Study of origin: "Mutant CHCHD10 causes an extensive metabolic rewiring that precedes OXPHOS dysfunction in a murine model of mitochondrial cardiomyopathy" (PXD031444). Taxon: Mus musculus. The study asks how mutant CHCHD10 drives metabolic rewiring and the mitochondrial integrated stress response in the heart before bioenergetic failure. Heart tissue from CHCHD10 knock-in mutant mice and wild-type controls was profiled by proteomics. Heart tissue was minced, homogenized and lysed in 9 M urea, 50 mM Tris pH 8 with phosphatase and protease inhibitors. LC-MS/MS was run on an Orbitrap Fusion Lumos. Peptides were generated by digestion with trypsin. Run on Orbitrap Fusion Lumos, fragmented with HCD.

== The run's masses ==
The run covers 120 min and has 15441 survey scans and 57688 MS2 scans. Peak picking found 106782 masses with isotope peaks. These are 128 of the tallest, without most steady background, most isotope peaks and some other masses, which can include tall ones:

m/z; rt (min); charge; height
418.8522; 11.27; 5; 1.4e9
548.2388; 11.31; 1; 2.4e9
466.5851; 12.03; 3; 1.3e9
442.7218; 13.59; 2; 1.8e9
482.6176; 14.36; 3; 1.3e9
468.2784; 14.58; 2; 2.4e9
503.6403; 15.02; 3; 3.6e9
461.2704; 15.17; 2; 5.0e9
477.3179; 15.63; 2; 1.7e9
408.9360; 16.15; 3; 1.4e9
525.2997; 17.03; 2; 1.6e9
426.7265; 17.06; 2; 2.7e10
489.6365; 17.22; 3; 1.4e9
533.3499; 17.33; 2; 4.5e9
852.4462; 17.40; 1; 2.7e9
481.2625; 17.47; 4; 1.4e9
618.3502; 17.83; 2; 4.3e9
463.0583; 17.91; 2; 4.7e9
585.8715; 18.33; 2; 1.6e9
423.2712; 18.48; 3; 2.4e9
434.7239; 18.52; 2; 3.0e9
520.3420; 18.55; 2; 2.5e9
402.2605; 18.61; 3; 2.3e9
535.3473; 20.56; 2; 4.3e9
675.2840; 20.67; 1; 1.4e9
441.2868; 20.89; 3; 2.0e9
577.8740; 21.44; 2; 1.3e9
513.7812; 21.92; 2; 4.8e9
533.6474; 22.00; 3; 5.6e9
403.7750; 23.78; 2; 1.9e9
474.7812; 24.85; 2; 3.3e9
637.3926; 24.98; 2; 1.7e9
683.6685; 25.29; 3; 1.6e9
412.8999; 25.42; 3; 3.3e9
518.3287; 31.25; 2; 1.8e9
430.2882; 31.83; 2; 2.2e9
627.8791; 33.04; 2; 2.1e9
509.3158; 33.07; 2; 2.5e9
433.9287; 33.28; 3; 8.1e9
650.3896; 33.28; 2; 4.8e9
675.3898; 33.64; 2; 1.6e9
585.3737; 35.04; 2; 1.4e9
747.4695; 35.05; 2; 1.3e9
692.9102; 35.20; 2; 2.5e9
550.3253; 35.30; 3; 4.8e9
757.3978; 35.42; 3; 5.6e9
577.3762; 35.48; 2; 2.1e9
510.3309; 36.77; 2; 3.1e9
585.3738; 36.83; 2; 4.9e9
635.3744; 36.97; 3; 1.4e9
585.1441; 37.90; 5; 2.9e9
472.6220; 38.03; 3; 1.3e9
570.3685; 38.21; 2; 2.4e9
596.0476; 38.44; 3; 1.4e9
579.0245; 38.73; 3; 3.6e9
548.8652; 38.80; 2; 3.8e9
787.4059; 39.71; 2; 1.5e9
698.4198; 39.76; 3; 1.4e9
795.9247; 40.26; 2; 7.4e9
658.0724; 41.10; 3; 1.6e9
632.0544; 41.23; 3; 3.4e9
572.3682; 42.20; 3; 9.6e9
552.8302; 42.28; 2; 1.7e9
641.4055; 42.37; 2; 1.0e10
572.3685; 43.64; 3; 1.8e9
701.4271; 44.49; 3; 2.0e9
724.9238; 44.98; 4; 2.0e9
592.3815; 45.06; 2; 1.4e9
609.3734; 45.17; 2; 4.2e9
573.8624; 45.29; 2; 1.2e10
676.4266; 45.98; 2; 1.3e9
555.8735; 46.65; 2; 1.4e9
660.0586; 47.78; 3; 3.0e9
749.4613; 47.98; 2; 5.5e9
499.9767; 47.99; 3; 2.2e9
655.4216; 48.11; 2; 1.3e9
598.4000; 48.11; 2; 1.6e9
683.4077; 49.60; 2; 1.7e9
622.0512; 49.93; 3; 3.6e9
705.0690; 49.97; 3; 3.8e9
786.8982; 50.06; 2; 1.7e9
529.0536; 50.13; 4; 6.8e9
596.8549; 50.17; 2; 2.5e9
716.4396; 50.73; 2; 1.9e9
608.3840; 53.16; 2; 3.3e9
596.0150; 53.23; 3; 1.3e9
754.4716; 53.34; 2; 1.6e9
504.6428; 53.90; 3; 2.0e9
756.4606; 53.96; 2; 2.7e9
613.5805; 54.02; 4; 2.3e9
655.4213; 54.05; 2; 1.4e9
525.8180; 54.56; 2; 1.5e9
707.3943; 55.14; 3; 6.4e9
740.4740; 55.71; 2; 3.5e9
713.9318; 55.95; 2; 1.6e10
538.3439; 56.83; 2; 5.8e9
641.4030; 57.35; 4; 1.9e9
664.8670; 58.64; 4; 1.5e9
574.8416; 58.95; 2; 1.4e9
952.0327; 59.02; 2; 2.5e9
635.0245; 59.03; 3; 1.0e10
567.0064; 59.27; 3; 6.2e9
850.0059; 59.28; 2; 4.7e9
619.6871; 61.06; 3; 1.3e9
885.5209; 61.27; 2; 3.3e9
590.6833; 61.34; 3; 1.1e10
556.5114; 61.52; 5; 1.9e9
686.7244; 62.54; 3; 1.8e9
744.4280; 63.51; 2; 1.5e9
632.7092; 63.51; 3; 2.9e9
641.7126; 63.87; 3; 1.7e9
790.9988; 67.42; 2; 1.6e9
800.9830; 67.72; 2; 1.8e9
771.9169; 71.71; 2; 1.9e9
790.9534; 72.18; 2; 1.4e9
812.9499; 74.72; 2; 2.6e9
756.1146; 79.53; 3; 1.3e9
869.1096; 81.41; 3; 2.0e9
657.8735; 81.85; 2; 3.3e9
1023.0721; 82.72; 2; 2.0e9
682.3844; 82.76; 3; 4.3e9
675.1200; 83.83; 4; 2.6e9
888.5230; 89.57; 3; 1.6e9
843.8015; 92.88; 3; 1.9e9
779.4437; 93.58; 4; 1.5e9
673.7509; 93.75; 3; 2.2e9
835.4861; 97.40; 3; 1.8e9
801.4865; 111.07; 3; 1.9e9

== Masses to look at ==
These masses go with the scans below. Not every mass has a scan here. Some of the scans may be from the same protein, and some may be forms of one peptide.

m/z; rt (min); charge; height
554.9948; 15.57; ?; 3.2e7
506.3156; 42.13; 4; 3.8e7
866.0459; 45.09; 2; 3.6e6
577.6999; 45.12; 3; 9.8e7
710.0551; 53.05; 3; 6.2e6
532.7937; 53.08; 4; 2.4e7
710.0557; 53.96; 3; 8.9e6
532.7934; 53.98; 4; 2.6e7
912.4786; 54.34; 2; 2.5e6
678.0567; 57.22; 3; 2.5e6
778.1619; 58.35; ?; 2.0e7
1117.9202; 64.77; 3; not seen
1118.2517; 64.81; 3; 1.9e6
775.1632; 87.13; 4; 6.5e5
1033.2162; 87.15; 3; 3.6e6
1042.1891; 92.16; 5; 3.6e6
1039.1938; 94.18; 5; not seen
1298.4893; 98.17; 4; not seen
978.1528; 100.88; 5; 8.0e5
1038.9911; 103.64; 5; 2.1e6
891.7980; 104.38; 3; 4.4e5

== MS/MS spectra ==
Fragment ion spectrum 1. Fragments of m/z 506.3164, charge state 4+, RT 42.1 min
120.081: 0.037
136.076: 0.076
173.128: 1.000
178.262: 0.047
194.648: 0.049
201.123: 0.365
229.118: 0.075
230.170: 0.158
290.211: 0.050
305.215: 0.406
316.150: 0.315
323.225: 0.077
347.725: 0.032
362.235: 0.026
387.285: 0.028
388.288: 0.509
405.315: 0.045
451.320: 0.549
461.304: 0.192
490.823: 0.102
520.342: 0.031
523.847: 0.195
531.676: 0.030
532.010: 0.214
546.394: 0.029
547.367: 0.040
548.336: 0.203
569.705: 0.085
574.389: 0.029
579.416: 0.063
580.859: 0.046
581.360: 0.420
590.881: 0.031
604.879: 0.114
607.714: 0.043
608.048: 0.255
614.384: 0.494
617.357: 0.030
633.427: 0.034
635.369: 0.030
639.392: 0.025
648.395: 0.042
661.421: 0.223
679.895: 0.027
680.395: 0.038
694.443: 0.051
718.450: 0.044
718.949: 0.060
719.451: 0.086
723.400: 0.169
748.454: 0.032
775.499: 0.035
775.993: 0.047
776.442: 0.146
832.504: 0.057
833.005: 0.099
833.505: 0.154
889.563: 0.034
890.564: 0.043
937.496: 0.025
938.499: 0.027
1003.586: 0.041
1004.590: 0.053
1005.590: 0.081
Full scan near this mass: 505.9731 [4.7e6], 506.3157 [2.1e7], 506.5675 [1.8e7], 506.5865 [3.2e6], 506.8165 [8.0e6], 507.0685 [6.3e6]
Annotated peaks: 451.320: y1 +K[+304.2071] | 614.384: y2 +Y | 523.847: y3++ +K[+304.2071] | 581.360: y4++ +D | 532.010: y5+++ +K[+304.2071] | 569.705: y6+++ +L | 608.048: y7+++ +D | 201.123: b2 +SI | 316.150: b3 +D | 173.128: a2 | 229.118: int(ID) | 520.342: int(K[+304.2071]D-CO) | 546.394: int(LK[+304.2071]) | 548.336: int(K[+304.2071]D) | 661.421: int(DLK[+304.2071]) | 776.442: int(DLK[+304.2071]D) | 136.076: imm. Y | 305.215: cleaved tag
Putative peptide: SIDLK[+304.2071]DK[+304.2071]YK[+304.2071] - firm, 99%
From: 60 kDa heat shock protein, mitochondrial (Hspd1, P63038)

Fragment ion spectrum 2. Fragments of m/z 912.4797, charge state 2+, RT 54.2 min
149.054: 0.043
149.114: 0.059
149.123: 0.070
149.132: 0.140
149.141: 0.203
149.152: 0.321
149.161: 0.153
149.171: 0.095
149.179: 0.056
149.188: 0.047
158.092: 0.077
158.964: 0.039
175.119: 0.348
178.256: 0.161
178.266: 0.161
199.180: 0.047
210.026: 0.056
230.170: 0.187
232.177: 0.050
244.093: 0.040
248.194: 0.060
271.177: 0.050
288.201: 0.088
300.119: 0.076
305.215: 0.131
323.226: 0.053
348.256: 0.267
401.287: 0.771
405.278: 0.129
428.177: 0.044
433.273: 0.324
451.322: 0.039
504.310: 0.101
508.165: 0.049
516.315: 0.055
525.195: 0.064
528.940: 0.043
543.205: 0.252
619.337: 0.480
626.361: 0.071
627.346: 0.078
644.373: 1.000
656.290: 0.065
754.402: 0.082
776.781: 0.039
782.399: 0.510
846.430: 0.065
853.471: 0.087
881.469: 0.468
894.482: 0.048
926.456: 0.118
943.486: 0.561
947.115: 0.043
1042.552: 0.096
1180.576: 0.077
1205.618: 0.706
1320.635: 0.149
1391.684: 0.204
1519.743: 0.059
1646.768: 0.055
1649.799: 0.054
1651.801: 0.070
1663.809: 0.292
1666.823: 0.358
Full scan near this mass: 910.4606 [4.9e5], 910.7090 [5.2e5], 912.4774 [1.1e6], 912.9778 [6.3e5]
Annotated peaks: 175.119: y1 +R | 288.201: y2 +L | 401.287: y3 +L | 516.315: y4 +D | 644.373: y5 +Q | 846.430: y7 +SD | 943.486: y8 +P | 1042.552: y9 +V | 1205.618: y10 +Y | 1320.635: y11 +D | 1391.684: y12 +A | 433.273: b1 +[+304.2071]-Q | 504.310: b2 +A | 619.337: b3 +D | 782.399: b4 +Y | 881.469: b5 +V | 1180.576: b8 +PSD | 158.092: y1-NH3 | 271.177: y2-NH3 | 626.361: y5-H2O | 627.346: y5-NH3 | 926.456: y8-NH3 | 405.278: a1 | 754.402: a4 | 853.471: a5 | 244.093: int(DQ) | 300.119: int(PSD) | 428.177: int(PSDQ) | 543.205: int(PSDQD) | 656.290: int(PSDQDL) | 305.215: cleaved tag
Putative peptide: [+304.2071]-QADYVPSDQDLLR - firm, 99%
From: Guanine nucleotide-binding protein G(s) subunit alpha isoforms short (Gnas, P63094)

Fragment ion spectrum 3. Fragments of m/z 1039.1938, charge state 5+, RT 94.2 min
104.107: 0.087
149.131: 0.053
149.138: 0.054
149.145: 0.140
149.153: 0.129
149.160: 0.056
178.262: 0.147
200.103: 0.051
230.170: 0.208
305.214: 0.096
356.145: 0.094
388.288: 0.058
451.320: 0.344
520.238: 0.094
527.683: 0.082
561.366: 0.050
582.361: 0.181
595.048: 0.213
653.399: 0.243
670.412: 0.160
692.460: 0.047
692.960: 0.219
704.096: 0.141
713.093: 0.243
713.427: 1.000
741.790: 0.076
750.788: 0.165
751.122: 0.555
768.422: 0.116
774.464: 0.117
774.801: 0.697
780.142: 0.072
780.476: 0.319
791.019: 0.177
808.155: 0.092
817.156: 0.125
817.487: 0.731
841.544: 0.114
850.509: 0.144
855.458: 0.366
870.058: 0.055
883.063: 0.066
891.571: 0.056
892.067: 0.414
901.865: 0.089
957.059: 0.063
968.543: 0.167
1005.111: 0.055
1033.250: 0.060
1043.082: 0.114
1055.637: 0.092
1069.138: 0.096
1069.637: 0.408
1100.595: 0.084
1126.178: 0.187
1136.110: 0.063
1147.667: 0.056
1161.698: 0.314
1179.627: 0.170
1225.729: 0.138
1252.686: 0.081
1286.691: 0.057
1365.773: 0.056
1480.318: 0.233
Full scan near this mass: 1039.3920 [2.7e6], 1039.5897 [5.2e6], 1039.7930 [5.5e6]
Annotated peaks: 451.320: y1 +K[+304.2071] | 582.361: y2 +M | 653.399: y3 +A | 768.422: y4 +D | 855.458: y5 +S | 968.543: y6 +I | 1252.686: y9 +GNI | 1365.773: y10 +I | 957.059: y12++ +K[+304.2071]D | 1043.082: y14++ +GD | 1100.595: y15++ +N[+0.9840] | 1136.110: y16++ +A | 1179.627: y17++ +S | 1286.691: y19++ +TI | 692.960: b4++ | 791.019: b6++ +PV | 527.683: b6+++ | 841.544: b7++ +T | 561.366: b7+++ | 892.067: b8++ +T | 595.048: b8+++ | 1005.111: b10++ +PE | 670.412: b10+++ | 1069.637: b11++ +E | 713.427: b11+++ | 1126.178: b12++ +I | 751.122: b12+++ | 1161.698: b13++ +A | 774.801: b13+++ | 1225.729: b14++ +Q | 817.487: b14+++ | 850.509: b15+++ +V | 883.063: b8-H2O++ | 200.103: int(AQ) | 356.145: int(PEE) | 305.214: cleaved tag
Putative peptide: [+304.2071]-K[+304.2071]QSK[+304.2071]PVTTPEEIAQVATISAN[+0.9840]GDK[+304.2071]DIGNIISDAMK[+304.2071] - good, 95%
From: 60 kDa heat shock protein, mitochondrial (Hspd1, P63038)

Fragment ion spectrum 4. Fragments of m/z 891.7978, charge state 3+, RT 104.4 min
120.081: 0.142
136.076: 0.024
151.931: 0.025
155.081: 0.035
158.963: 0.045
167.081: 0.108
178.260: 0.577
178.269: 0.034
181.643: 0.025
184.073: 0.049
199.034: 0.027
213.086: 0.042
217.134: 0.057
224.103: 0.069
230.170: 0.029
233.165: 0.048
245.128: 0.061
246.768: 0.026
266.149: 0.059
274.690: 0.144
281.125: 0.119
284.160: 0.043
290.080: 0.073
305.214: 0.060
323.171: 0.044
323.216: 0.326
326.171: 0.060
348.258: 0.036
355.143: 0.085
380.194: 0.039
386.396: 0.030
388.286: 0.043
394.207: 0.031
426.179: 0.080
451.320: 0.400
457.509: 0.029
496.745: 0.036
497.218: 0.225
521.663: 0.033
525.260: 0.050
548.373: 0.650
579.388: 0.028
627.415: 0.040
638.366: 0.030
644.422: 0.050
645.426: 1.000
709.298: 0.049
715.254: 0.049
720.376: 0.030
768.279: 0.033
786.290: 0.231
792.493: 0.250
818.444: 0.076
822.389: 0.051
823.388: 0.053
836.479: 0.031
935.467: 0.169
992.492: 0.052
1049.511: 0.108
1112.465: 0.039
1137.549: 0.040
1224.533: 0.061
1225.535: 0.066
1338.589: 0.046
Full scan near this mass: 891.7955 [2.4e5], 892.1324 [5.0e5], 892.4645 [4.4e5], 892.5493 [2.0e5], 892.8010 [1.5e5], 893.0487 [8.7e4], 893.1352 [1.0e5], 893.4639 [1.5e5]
Annotated peaks: 451.320: y1 +K[+304.2071] | 548.373: y2 +P | 274.690: y2++ | 645.426: y3 +P | 323.216: y3++ | 792.493: y4 +F | 290.080: b2 +EC[+57.0215] | 715.254: b6 | 786.290: b7 +A | 1224.533: b11 | 1338.589: b13 +GG | 627.415: y3-H2O | 768.279: b7-H2O | 155.081: int(GP) | 213.086: int(PD) | 217.134: int(FP-CO) | 245.128: int(FP) | 266.149: int(PSV-H2O) | 284.160: int(PSV) | 326.171: int(PDL) | 355.143: int(C[+57.0215]PP) | 426.179: int(PPC[+57.0215]A) | 497.218: int(PPC[+57.0215]AA) | 120.081: imm. F | 305.214: cleaved tag | 1225.535: b11 13C
Putative peptide: EC[+57.0215]PPC[+57.0215]AAPDLLGGPSVFIFPPK[+304.2071] - good, 90%
From: Igh protein (Igh, Q58E56)

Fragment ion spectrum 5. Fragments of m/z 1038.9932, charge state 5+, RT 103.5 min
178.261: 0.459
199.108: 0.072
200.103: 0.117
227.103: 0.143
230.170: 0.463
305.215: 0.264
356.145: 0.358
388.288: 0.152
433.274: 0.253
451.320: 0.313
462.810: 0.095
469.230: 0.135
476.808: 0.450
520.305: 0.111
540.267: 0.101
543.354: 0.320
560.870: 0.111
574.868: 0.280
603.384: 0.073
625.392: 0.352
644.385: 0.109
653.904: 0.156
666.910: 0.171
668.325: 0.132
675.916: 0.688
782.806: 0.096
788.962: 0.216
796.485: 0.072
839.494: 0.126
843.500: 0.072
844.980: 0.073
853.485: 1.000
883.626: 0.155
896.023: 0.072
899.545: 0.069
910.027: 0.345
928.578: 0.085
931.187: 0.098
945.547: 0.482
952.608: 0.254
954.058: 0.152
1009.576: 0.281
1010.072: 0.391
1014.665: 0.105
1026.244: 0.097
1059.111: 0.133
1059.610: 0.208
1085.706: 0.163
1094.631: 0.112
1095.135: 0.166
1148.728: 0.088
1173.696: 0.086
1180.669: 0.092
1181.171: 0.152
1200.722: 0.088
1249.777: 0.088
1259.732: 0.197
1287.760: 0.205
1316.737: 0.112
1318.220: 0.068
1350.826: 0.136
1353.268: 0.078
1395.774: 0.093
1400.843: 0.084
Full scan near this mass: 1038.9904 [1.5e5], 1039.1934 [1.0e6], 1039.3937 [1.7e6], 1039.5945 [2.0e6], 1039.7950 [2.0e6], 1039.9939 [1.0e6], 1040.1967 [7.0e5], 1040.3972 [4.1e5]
Annotated peaks: 451.320: y1 +K[+304.2071] | 883.626: y2 +K[+304.2071] | 1014.665: y3 +M | 1085.706: y4 +A | 543.354: y4++ | 1200.722: y5 +D | 1287.760: y6 +S | 644.385: y6++ | 1400.843: y7 +I | 899.545: y11++ | 433.274: b1 +[+304.2071]-Q | 520.305: b2 +S | 952.608: b3 +K[+304.2071] | 476.808: b3++ | 1148.728: b5 +PV | 574.868: b5++ | 1249.777: b6 +T | 625.392: b6++ | 1350.826: b7 +T | 675.916: b7++ | 788.962: b9++ +PE | 853.485: b10++ +E | 910.027: b11++ +I | 945.547: b12++ +A | 1009.576: b13++ +Q | 1059.111: b14++ +V | 1094.631: b15++ +A | 666.910: b7-H2O++ | 844.980: b10-NH3++ | 199.108: int(TP) | 200.103: int(AQ) | 227.103: int(PE) | 356.145: int(PEE) | 469.230: int(PEEI) | 540.267: int(PEEIA) | 668.325: int(PEEIAQ) | 305.215: cleaved tag | 1010.072: b13++ 13C | 1059.610: b14++ 13C | 1095.135: b15++ 13C
Putative peptide: [+304.2071]-QSK[+304.2071]PVTTPEEIAQVATISANGDK[+304.2071]DIGNIISDAMK[+304.2071]K[+304.2071] - firm, 99%
From: 60 kDa heat shock protein, mitochondrial (Hspd1, P63038)

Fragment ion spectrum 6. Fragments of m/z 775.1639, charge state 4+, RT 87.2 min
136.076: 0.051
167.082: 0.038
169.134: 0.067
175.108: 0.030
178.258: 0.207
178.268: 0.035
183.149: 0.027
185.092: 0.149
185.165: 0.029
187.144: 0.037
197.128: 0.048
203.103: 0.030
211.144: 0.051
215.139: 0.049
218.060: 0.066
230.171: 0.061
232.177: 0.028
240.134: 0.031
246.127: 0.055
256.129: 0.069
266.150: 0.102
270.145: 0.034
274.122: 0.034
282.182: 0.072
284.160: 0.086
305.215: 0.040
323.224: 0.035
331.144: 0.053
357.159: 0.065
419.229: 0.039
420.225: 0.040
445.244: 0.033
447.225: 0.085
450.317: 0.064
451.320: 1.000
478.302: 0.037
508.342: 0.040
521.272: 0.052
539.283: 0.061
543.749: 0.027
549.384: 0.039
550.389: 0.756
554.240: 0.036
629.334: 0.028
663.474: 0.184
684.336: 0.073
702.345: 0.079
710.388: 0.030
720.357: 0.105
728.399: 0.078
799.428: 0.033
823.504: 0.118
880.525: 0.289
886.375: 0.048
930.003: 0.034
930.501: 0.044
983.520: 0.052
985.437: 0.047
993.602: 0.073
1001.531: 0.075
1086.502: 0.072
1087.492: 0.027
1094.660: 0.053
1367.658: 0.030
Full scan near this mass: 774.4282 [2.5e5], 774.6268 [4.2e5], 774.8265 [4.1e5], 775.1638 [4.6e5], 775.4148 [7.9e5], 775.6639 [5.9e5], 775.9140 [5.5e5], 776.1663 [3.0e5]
Annotated peaks: 451.320: y1 +K[+304.2071] | 550.389: y2 +V | 663.474: y3 +L | 823.504: y4 +C[+57.0215] | 880.525: y5 +G | 993.602: y6 +L | 1094.660: y7 +T | 203.103: b2 +TT | 720.357: b7 | 930.501: b9 +PL | 1001.531: b10 +A | 185.092: b2-H2O | 256.129: b3-H2O | 539.283: b6-H2O | 702.345: b7-H2O | 983.520: b10-H2O | 175.108: a2 | 169.134: int(PV-CO) | 183.149: int(PL-CO) | 187.144: int(TL-CO) | 197.128: int(PV) | 211.144: int(PL) | 215.139: int(TL) | 218.060: int(C[+57.0215]G) | 246.127: int(C[+57.0215]L-CO) | 266.150: int(PSV-H2O) | 270.145: int(TAP) | 274.122: int(C[+57.0215]L) | 282.182: int(PLA) | 284.160: int(PSV) | 331.144: int(LGC[+57.0215]) | 357.159: int(PVC[+57.0215]) | 445.244: int(YPLA) | 447.225: int(PSVY) | 478.302: int(PLAPV) | 136.076: imm. Y | 305.215: cleaved tag
Putative peptide: TTAPSVYPLAPVC[+57.0215]GGTTGSSVTLGC[+57.0215]LVK[+304.2071] - good, 90%
From: Igh protein (Igh, Q58E56)

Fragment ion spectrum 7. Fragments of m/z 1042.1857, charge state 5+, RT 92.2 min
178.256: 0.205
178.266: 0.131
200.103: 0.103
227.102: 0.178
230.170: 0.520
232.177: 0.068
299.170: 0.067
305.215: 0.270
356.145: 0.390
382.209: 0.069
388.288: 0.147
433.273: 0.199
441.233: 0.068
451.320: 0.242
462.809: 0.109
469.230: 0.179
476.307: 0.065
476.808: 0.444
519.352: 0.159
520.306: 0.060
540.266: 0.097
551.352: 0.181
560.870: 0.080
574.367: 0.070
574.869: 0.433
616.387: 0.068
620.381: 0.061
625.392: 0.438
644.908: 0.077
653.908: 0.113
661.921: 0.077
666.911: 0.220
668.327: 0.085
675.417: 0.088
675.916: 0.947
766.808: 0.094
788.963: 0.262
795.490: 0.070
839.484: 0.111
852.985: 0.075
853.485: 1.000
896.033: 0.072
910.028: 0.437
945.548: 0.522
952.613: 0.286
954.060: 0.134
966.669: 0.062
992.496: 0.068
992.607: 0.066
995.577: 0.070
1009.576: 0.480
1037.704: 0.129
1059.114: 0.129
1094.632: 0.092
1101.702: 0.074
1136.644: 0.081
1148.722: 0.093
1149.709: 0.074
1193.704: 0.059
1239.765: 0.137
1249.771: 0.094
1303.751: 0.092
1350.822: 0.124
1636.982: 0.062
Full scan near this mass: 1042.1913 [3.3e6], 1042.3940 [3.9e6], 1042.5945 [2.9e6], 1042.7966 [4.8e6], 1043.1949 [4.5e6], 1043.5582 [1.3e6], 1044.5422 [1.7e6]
Relative to scan 5, the neutral mass is about 15.96 Da heavier. The peaks in common include that scan's b9++, b10++, b11++, b12++, b13++, b14++, b15++ and y1. Shifted by that mass: that scan's y6 to 1303.751.
Annotated peaks: 451.320: y1 +K[+304.2071] | 1101.702: y4 +AM[+15.9949]K[+304.2071] | 551.352: y4++ | 1303.751: y6 +SD | 433.273: b1 +[+304.2071]-Q | 520.306: b2 +S | 952.613: b3 +K[+304.2071] | 476.808: b3++ | 1148.722: b5 +PV | 574.869: b5++ | 1249.771: b6 +T | 625.392: b6++ | 1350.822: b7 +T | 675.916: b7++ | 788.963: b9++ +PE | 853.485: b10++ +E | 910.028: b11++ +I | 945.548: b12++ +A | 1009.576: b13++ +Q | 1059.114: b14++ +V | 1094.632: b15++ +A | 1037.704: y4-CH4SO | 519.352: y4-CH4SO++ | 1239.765: y6-CH4SO | 1636.982: y10-CH4SO | 616.387: b6-H2O++ | 666.911: b7-H2O++ | 1136.644: b16-NH3++ | 200.103: int(AQ) | 227.102: int(PE) | 299.170: int(AQV) | 356.145: int(PEE) | 469.230: int(PEEI) | 540.266: int(PEEIA) | 668.327: int(PEEIAQ) | 305.215: cleaved tag
Putative peptide: [+304.2071]-QSK[+304.2071]PVTTPEEIAQVATISANGDK[+304.2071]DIGNIISDAM[+15.9949]K[+304.2071]K[+304.2071] - good, 90%
From: 60 kDa heat shock protein, mitochondrial (Hspd1, P63038)

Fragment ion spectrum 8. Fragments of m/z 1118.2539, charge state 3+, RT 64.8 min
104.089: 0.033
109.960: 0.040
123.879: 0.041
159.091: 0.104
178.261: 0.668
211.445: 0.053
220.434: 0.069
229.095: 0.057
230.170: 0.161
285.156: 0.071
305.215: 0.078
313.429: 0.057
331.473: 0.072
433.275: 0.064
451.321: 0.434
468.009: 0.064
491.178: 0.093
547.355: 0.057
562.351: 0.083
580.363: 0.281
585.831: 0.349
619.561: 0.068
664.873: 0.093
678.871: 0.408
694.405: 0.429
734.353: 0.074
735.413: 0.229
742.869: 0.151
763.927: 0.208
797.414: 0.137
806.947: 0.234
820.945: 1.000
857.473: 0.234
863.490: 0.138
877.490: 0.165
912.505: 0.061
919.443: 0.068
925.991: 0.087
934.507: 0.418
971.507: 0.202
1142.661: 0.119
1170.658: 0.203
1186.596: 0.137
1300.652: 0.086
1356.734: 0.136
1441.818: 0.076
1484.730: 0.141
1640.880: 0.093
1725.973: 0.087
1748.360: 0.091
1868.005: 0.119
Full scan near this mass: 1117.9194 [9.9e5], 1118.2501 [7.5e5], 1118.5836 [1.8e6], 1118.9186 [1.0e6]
Annotated peaks: 451.321: y1 +K[+304.2071] | 580.363: y2 +E | 694.405: y3 +N | 857.473: y4 +Y | 971.507: y5 +N | 1186.596: y8 +GGT | 1300.652: y9 +N | 1484.730: y11 +PS | 742.869: y11++ | 433.275: b1 +[+304.2071]-Q | 1170.658: b8 | 585.831: b8++ | 1356.734: b9 +W | 678.871: b9++ | 735.413: b10++ +I | 763.927: b11++ +G | 1640.880: b12 +N | 820.945: b12++ | 877.490: b13++ +I | 1868.005: b14 +N | 934.507: b14++ | 562.351: y2-H2O | 734.353: y11-NH3++ | 925.991: b14-NH3++ | 1142.661: a8 | 229.095: int(NGG) | 285.156: int(IGN) | 159.091: imm. W | 305.215: cleaved tag
Putative peptide: [+304.2071]-QRPGQGLEWIGNINPSNGGTNYNEK[+304.2071] picked at isotope +1 - firm, 99%
From: a variant or close relative of Igh protein (Igh, Q58E56)

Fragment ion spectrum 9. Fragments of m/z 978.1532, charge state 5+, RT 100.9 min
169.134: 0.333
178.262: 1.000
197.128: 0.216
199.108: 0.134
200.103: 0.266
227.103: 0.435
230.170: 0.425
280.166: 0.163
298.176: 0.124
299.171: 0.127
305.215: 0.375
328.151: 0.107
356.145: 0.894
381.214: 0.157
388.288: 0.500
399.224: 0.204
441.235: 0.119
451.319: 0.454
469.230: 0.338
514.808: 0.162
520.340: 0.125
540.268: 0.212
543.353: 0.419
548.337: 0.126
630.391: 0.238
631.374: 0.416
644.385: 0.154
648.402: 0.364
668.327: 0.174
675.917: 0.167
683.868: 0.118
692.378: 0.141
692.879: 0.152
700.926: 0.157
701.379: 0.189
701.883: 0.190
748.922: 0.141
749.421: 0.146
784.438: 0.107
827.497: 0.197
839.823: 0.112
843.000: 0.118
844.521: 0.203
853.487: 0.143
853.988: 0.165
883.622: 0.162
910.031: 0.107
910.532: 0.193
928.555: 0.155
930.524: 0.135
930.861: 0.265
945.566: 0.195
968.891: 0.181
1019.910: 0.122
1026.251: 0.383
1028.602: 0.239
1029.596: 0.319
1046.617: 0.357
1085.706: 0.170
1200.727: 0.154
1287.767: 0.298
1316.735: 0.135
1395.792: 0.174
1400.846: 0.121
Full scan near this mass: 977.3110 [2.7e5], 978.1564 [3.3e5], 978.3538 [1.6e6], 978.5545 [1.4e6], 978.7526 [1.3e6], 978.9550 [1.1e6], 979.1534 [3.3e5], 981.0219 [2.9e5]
Against scan 5, this peptide measures about 304.20 Da lighter. Recurring here: that scan's y1, y2, y4, y4++, y5, y6, y6++ and y7. Moved by the same mass, divided by the ion's charge: that scan's b3 to 648.402, b5 to 844.521, b6 to 945.566, b7 to 1046.617, b10++ to 701.379.
Annotated peaks: 451.319: y1 +K[+304.2071] | 883.622: y2 +K[+304.2071] | 1085.706: y4 +AM | 543.353: y4++ | 1200.727: y5 +D | 1287.767: y6 +S | 644.385: y6++ | 1400.846: y7 +I | 700.926: y7++ | 843.000: y10++ +GNI | 839.823: y15+++ | 930.524: y18+++ +SAN | 648.402: b3 +QSK[+304.2071] | 844.521: b5 +PV | 945.566: b6 +T | 1046.617: b7 +T | 701.379: b10++ +PEE | 630.391: b3-H2O | 631.374: b3-NH3 | 827.497: b5-NH3 | 1028.602: b7-H2O | 1029.596: b7-NH3 | 514.808: b7-H2O++ | 692.378: b10-H2O++ | 748.922: b11-H2O++ | 784.438: b12-H2O++ | 169.134: int(PV-CO) | 197.128: int(PV) | 199.108: int(TP) | 200.103: int(AQ) | 227.103: int(PE) | 280.166: int(PVT-H2O) | 298.176: int(PVT) | 299.171: int(AQV) | 328.151: int(TPE) | 356.145: int(PEE) | 399.224: int(PVTT) | 469.230: int(PEEI) | 520.340: int(SK[+304.2071]) | 540.268: int(PEEIA) | 548.337: int(DK[+304.2071]) | 668.327: int(PEEIAQ) | 305.215: cleaved tag | 692.879: b10-H2O++ 13C | 701.883: b10++ 13C | 749.421: b11-H2O++ 13C | 930.861: y18+++ 13C
Putative peptide: QSK[+304.2071]PVTTPEEIAQVATISANGDK[+304.2071]DIGNIISDAMK[+304.2071]K[+304.2071] - good, 90%
From: 60 kDa heat shock protein, mitochondrial (Hspd1, P63038)

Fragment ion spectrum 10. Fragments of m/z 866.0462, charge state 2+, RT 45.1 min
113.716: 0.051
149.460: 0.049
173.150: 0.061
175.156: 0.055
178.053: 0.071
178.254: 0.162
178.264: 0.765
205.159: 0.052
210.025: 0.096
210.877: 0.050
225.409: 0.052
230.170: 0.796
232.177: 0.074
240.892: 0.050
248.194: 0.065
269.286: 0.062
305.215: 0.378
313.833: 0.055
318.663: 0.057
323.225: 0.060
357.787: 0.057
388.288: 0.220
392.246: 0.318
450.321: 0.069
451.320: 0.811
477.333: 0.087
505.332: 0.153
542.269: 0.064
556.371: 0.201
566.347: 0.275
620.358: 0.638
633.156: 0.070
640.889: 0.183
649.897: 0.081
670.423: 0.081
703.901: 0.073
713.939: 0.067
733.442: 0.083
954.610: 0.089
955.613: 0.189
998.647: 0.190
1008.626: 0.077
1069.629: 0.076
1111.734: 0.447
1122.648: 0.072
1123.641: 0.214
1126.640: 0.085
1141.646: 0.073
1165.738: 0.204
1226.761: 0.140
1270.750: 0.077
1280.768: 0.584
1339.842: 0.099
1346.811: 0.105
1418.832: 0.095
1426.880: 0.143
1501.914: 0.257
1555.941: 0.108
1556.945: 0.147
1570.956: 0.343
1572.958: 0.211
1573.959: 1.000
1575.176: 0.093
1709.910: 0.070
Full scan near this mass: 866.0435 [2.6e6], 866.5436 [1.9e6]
Annotated peaks: 451.320: y1 +K[+304.2071] | 566.347: y2 +D | 998.647: y3 +K[+304.2071] | 1111.734: y4 +L | 556.371: y4++ | 1226.761: y5 +D | 1339.842: y6 +I | 670.423: y6++ | 392.246: b1 +[+304.2071]-S | 505.332: b2 +I | 620.358: b3 +D | 733.442: b4 +L | 1165.738: b5 +K[+304.2071] | 1280.768: b6 +D | 640.889: b6++ | 477.333: a2 | 305.215: cleaved tag
Putative peptide: [+304.2071]-SIDLK[+304.2071]DK[+304.2071] - firm, 98%
From: 60 kDa heat shock protein, mitochondrial (Hspd1, P63038) (or a close relative)

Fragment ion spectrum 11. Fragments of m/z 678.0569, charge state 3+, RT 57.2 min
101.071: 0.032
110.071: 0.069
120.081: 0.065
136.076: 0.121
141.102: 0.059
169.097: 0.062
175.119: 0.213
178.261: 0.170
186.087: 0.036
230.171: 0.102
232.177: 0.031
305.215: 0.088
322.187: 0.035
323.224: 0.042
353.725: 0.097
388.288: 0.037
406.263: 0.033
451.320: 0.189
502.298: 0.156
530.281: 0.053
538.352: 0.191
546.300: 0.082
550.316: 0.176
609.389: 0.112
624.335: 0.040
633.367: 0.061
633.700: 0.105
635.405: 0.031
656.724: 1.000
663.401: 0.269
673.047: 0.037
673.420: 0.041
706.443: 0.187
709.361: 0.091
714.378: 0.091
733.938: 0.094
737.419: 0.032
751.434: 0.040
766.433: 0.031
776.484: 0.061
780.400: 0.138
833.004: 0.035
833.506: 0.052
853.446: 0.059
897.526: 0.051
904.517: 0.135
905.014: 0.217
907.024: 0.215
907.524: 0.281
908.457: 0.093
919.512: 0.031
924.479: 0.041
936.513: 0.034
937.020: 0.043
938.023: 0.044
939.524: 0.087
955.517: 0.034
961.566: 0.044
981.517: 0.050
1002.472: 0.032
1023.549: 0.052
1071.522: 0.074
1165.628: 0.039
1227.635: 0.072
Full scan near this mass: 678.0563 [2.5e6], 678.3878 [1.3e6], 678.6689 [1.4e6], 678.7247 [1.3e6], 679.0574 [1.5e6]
Annotated peaks: 175.119: y1 +R | 502.298: y4 +VVE | 714.378: y6 +PD | 406.263: b1 +[+304.2071]-T | 624.335: b3 +AM[+15.9949] | 737.419: b4 +L | 853.446: y7-NH3 | 981.517: y8-NH3 | 1165.628: y10-NH3 | 673.420: b4-CH4SO | 656.724: precursor-CH4SO+++ | 101.071: imm. Q | 305.215: cleaved tag
Putative peptide: [+304.2071]-TAM[+15.9949]LLALQRPDVVER - good, 90%
From: sn-1-specific diacylglycerol lipase ABHD11 (Abhd11, Q8K4F5)
Apparently also in the isolation window: [+304.2071]-SSAILGQYQAYSGQVR (3+, m/z 678.03): 546.300: y5 | 550.316: b3 | 663.401: b4 | 709.361: y6 | 776.484: b5 | 780.400: y7 | 833.506: b6 | 908.457: y8 | 961.566: b7 | 1071.522: y9

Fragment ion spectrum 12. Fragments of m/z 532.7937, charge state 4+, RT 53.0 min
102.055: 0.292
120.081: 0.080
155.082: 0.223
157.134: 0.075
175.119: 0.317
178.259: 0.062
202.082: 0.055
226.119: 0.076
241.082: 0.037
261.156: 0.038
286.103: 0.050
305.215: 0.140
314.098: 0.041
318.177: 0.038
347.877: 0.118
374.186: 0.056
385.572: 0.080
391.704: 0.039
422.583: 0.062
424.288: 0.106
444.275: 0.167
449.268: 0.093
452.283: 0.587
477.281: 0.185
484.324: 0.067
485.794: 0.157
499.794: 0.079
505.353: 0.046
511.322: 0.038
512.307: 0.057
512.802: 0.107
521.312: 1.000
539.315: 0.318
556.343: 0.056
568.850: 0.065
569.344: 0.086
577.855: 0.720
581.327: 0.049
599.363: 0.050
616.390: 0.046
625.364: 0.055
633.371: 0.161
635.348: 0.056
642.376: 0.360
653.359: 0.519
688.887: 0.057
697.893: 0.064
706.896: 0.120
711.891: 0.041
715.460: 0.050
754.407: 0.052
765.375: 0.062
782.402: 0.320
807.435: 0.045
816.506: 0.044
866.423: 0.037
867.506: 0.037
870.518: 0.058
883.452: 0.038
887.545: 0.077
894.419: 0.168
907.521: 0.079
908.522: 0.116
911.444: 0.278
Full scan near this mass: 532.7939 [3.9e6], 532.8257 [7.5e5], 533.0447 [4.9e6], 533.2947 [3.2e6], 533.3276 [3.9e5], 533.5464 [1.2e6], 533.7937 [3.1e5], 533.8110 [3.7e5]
Annotated peaks: 175.119: y1 +R | 616.390: y5 | 715.460: y6 +V | 816.506: y7 +T | 887.545: y8 +A | 444.275: y8++ | 599.363: y5-NH3 | 870.518: y8-NH3 | 102.055: imm. E | 305.215: cleaved tag
Putative peptide: [+304.2071]-YSPEEIAM[+15.9949]ATVTALRR - good, 90%
From: Fructose-bisphosphate aldolase C (Aldoc, P05063)

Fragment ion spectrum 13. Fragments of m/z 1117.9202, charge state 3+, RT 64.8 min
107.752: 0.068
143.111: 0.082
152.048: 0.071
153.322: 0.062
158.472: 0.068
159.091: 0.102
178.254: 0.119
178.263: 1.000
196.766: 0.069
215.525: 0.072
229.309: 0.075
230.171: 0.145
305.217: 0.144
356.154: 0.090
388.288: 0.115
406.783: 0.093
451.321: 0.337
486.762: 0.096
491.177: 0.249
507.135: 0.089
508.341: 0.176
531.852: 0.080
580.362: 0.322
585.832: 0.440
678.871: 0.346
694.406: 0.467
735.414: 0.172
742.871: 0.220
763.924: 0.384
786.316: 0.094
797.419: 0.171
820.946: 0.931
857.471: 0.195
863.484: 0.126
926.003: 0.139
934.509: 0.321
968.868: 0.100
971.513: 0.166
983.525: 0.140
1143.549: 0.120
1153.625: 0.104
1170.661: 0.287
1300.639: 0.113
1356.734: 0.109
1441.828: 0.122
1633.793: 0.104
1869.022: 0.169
Annotated peaks: 451.321: y1 +K[+304.2071] | 580.362: y2 +E | 694.406: y3 +N | 857.471: y4 +Y | 971.513: y5 +N | 1300.639: y9 | 742.871: y11++ +PS | 1170.661: b8 | 585.832: b8++ | 1356.734: b9 +W | 678.871: b9++ | 735.414: b10++ +I | 763.924: b11++ +G | 820.946: b12++ +N | 934.509: b14++ +IN | 1153.625: b8-NH3 | 926.003: b14-NH3++ | 356.154: int(PSNG) | 159.091: imm. W | 305.217: cleaved tag
Putative peptide: [+304.2071]-QRPGQGLEWIGNINPSNGGTNYNEK[+304.2071] - firm, 99%
From: a variant or close relative of Igh protein (Igh, Q58E56)

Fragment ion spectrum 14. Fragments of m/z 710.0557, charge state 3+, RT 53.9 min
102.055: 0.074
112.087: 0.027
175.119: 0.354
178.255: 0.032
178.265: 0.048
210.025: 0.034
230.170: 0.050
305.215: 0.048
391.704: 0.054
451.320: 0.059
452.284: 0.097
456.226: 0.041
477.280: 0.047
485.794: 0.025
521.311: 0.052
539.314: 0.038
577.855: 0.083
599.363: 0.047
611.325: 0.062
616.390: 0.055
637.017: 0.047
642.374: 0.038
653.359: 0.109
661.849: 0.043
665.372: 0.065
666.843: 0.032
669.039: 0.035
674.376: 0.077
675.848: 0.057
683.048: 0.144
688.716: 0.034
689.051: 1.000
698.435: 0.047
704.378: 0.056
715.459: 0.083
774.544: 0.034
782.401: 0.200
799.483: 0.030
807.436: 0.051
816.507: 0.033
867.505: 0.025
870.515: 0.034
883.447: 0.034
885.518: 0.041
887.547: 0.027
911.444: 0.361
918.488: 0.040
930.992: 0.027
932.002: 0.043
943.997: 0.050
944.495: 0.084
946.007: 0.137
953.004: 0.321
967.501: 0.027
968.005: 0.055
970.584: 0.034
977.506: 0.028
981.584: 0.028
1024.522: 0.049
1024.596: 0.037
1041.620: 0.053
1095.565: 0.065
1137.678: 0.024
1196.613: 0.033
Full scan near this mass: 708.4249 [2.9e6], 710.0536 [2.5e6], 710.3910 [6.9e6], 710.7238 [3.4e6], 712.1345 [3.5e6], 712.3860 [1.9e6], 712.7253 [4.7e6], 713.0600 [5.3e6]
The same neutral mass as scan 12, at another charge. The peaks in common include scan 12's y1, y5, y6, y7 and y8.
Annotated peaks: 175.119: y1 +R | 616.390: y5 | 715.459: y6 +V | 816.507: y7 +T | 887.547: y8 +A | 674.376: y12++ | 599.363: y5-NH3 | 698.435: y6-NH3 | 799.483: y7-NH3 | 870.515: y8-NH3 | 970.584: y9-CH4SO | 1041.620: y10-CH4SO | 642.374: y12-CH4SO++ | 665.372: y12-H2O++ | 688.716: precursor-CH4SO+++ | 704.378: precursor-NH3+++ | 102.055: imm. E | 112.087: imm. R-NH3 | 305.215: cleaved tag
Putative peptide: [+304.2071]-YSPEEIAM[+15.9949]ATVTALRR - good, 90%
From: Fructose-bisphosphate aldolase C (Aldoc, P05063)

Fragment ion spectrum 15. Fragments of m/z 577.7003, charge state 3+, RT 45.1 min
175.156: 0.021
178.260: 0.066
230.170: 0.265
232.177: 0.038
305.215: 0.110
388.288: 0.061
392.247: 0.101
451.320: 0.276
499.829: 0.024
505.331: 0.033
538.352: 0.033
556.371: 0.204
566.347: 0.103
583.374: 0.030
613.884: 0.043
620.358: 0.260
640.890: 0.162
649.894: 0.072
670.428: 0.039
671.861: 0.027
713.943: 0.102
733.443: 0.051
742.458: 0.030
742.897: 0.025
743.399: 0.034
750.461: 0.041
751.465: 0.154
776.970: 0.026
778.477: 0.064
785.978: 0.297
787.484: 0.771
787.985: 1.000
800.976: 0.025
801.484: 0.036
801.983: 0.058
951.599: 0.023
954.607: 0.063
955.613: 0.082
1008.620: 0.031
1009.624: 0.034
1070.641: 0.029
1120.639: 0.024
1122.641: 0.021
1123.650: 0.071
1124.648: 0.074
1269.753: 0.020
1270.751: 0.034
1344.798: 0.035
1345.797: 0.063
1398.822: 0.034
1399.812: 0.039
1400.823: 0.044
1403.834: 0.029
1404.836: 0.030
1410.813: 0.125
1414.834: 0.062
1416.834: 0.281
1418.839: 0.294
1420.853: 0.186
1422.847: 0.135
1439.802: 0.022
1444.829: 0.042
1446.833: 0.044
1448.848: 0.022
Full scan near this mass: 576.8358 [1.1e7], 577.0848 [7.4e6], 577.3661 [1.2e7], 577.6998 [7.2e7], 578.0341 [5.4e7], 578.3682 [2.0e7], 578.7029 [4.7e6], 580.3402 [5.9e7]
The same neutral mass as scan 10, at another charge and at about the same time. Recurring here: that scan's b2, b3, b4, b6++, y1, y2, y4++ and y6++.
Annotated peaks: 451.320: y1 +K[+304.2071] | 566.347: y2 +D | 499.829: y3++ +K[+304.2071] | 556.371: y4++ +L | 613.884: y5++ +D | 670.428: y6++ +I | 392.247: b1 +[+304.2071]-S | 505.331: b2 +I | 620.358: b3 +D | 733.443: b4 +L | 583.374: b5++ +K[+304.2071] | 640.890: b6++ +D | 305.215: cleaved tag
Putative peptide: [+304.2071]-SIDLK[+304.2071]DK[+304.2071] - firm, 98%
From: 60 kDa heat shock protein, mitochondrial (Hspd1, P63038) (or a close relative)

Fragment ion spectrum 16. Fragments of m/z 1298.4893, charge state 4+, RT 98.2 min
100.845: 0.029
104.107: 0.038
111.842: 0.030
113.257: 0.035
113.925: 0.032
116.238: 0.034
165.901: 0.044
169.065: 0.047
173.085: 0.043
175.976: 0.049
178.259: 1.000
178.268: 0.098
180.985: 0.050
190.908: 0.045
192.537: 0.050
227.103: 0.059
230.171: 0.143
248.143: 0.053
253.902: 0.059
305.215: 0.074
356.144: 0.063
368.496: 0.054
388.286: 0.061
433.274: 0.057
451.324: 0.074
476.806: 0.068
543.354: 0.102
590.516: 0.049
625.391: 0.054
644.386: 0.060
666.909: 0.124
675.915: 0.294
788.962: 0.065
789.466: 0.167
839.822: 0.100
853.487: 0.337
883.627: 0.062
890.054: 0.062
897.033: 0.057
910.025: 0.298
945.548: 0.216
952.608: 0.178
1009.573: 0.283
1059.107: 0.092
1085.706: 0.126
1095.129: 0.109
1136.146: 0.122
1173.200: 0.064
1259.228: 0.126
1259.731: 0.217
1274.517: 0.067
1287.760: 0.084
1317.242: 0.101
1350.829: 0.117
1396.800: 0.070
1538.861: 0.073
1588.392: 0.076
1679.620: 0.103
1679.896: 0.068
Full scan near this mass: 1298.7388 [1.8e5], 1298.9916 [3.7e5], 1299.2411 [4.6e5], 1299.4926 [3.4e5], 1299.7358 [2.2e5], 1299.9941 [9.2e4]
Same neutral mass as scan 5, in a different charge state, but 5 min earlier. Recurring here: that scan's b13++, b14++, y1, y2, y4, y4++, y6 and y6++.
Annotated peaks: 451.324: y1 +K[+304.2071] | 883.627: y2 +K[+304.2071] | 1085.706: y4 +AM | 543.354: y4++ | 1287.760: y6 +SD | 644.386: y6++ | 1173.200: y13++ | 1259.228: y15++ +GD | 839.822: y15+++ | 433.274: b1 +[+304.2071]-Q | 952.608: b3 +SK[+304.2071] | 476.806: b3++ | 625.391: b6++ +PVT | 1350.829: b7 +T | 675.915: b7++ | 788.962: b9++ +PE | 853.487: b10++ +E | 910.025: b11++ +I | 945.548: b12++ +A | 1009.573: b13++ +Q | 1059.107: b14++ +V | 666.909: b7-H2O++ | 1136.146: b16-H2O++ | 227.103: int(PE) | 356.144: int(PEE) | 305.215: cleaved tag | 1259.731: y15++ 13C
Putative peptide: [+304.2071]-QSK[+304.2071]PVTTPEEIAQVATISANGDK[+304.2071]DIGNIISDAMK[+304.2071]K[+304.2071] - good, 90%
From: 60 kDa heat shock protein, mitochondrial (Hspd1, P63038)

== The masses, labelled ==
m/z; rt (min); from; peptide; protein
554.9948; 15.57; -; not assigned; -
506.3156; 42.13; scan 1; SIDLK[+304.2071]DK[+304.2071]YK[+304.2071]; Hspd1
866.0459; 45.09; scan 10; [+304.2071]-SIDLK[+304.2071]DK[+304.2071]; Hspd1 (or a close relative)
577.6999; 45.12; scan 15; [+304.2071]-SIDLK[+304.2071]DK[+304.2071]; Hspd1 (or a close relative)
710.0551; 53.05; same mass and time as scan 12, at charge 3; [+304.2071]-YSPEEIAM[+15.9949]ATVTALRR; Aldoc
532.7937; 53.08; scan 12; [+304.2071]-YSPEEIAM[+15.9949]ATVTALRR; Aldoc
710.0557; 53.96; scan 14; [+304.2071]-YSPEEIAM[+15.9949]ATVTALRR; Aldoc
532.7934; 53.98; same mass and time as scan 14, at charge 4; [+304.2071]-YSPEEIAM[+15.9949]ATVTALRR; Aldoc
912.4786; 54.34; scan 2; [+304.2071]-QADYVPSDQDLLR; Gnas
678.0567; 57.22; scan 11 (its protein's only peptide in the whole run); [+304.2071]-TAM[+15.9949]LLALQRPDVVER; Abhd11 (rests on one peptide)
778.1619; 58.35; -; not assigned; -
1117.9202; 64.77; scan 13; [+304.2071]-QRPGQGLEWIGNINPSNGGTNYNEK[+304.2071]; a variant or close relative of Igh
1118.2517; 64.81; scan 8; [+304.2071]-QRPGQGLEWIGNINPSNGGTNYNEK[+304.2071] picked at isotope +1; a variant or close relative of Igh
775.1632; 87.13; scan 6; TTAPSVYPLAPVC[+57.0215]GGTTGSSVTLGC[+57.0215]LVK[+304.2071]; Igh
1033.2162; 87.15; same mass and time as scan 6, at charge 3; TTAPSVYPLAPVC[+57.0215]GGTTGSSVTLGC[+57.0215]LVK[+304.2071]; Igh
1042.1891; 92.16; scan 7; [+304.2071]-QSK[+304.2071]PVTTPEEIAQVATISANGDK[+304.2071]DIGNIISDAM[+15.9949]K[+304.2071]K[+304.2071]; Hspd1
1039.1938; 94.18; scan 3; [+304.2071]-K[+304.2071]QSK[+304.2071]PVTTPEEIAQVATISAN[+0.9840]GDK[+304.2071]DIGNIISDAMK[+304.2071]; Hspd1
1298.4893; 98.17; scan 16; [+304.2071]-QSK[+304.2071]PVTTPEEIAQVATISANGDK[+304.2071]DIGNIISDAMK[+304.2071]K[+304.2071]; Hspd1
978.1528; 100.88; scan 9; QSK[+304.2071]PVTTPEEIAQVATISANGDK[+304.2071]DIGNIISDAMK[+304.2071]K[+304.2071]; Hspd1
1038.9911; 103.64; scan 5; [+304.2071]-QSK[+304.2071]PVTTPEEIAQVATISANGDK[+304.2071]DIGNIISDAMK[+304.2071]K[+304.2071]; Hspd1
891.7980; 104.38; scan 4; EC[+57.0215]PPC[+57.0215]AAPDLLGGPSVFIFPPK[+304.2071]; Igh

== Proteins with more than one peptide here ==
- Scans 1, 3, 5, 7, 9, 10, 15 and 16: 4 peptides of 60 kDa heat shock protein, mitochondrial (Hspd1, P63038). These scans cover residues 83-91 and 157-192 of its 573 residues. 1 of the peptides could also come from a close relative.
- Scans 4, 6, 8 and 13: 3 peptides of Igh protein (Igh, Q58E56) or of its close relatives.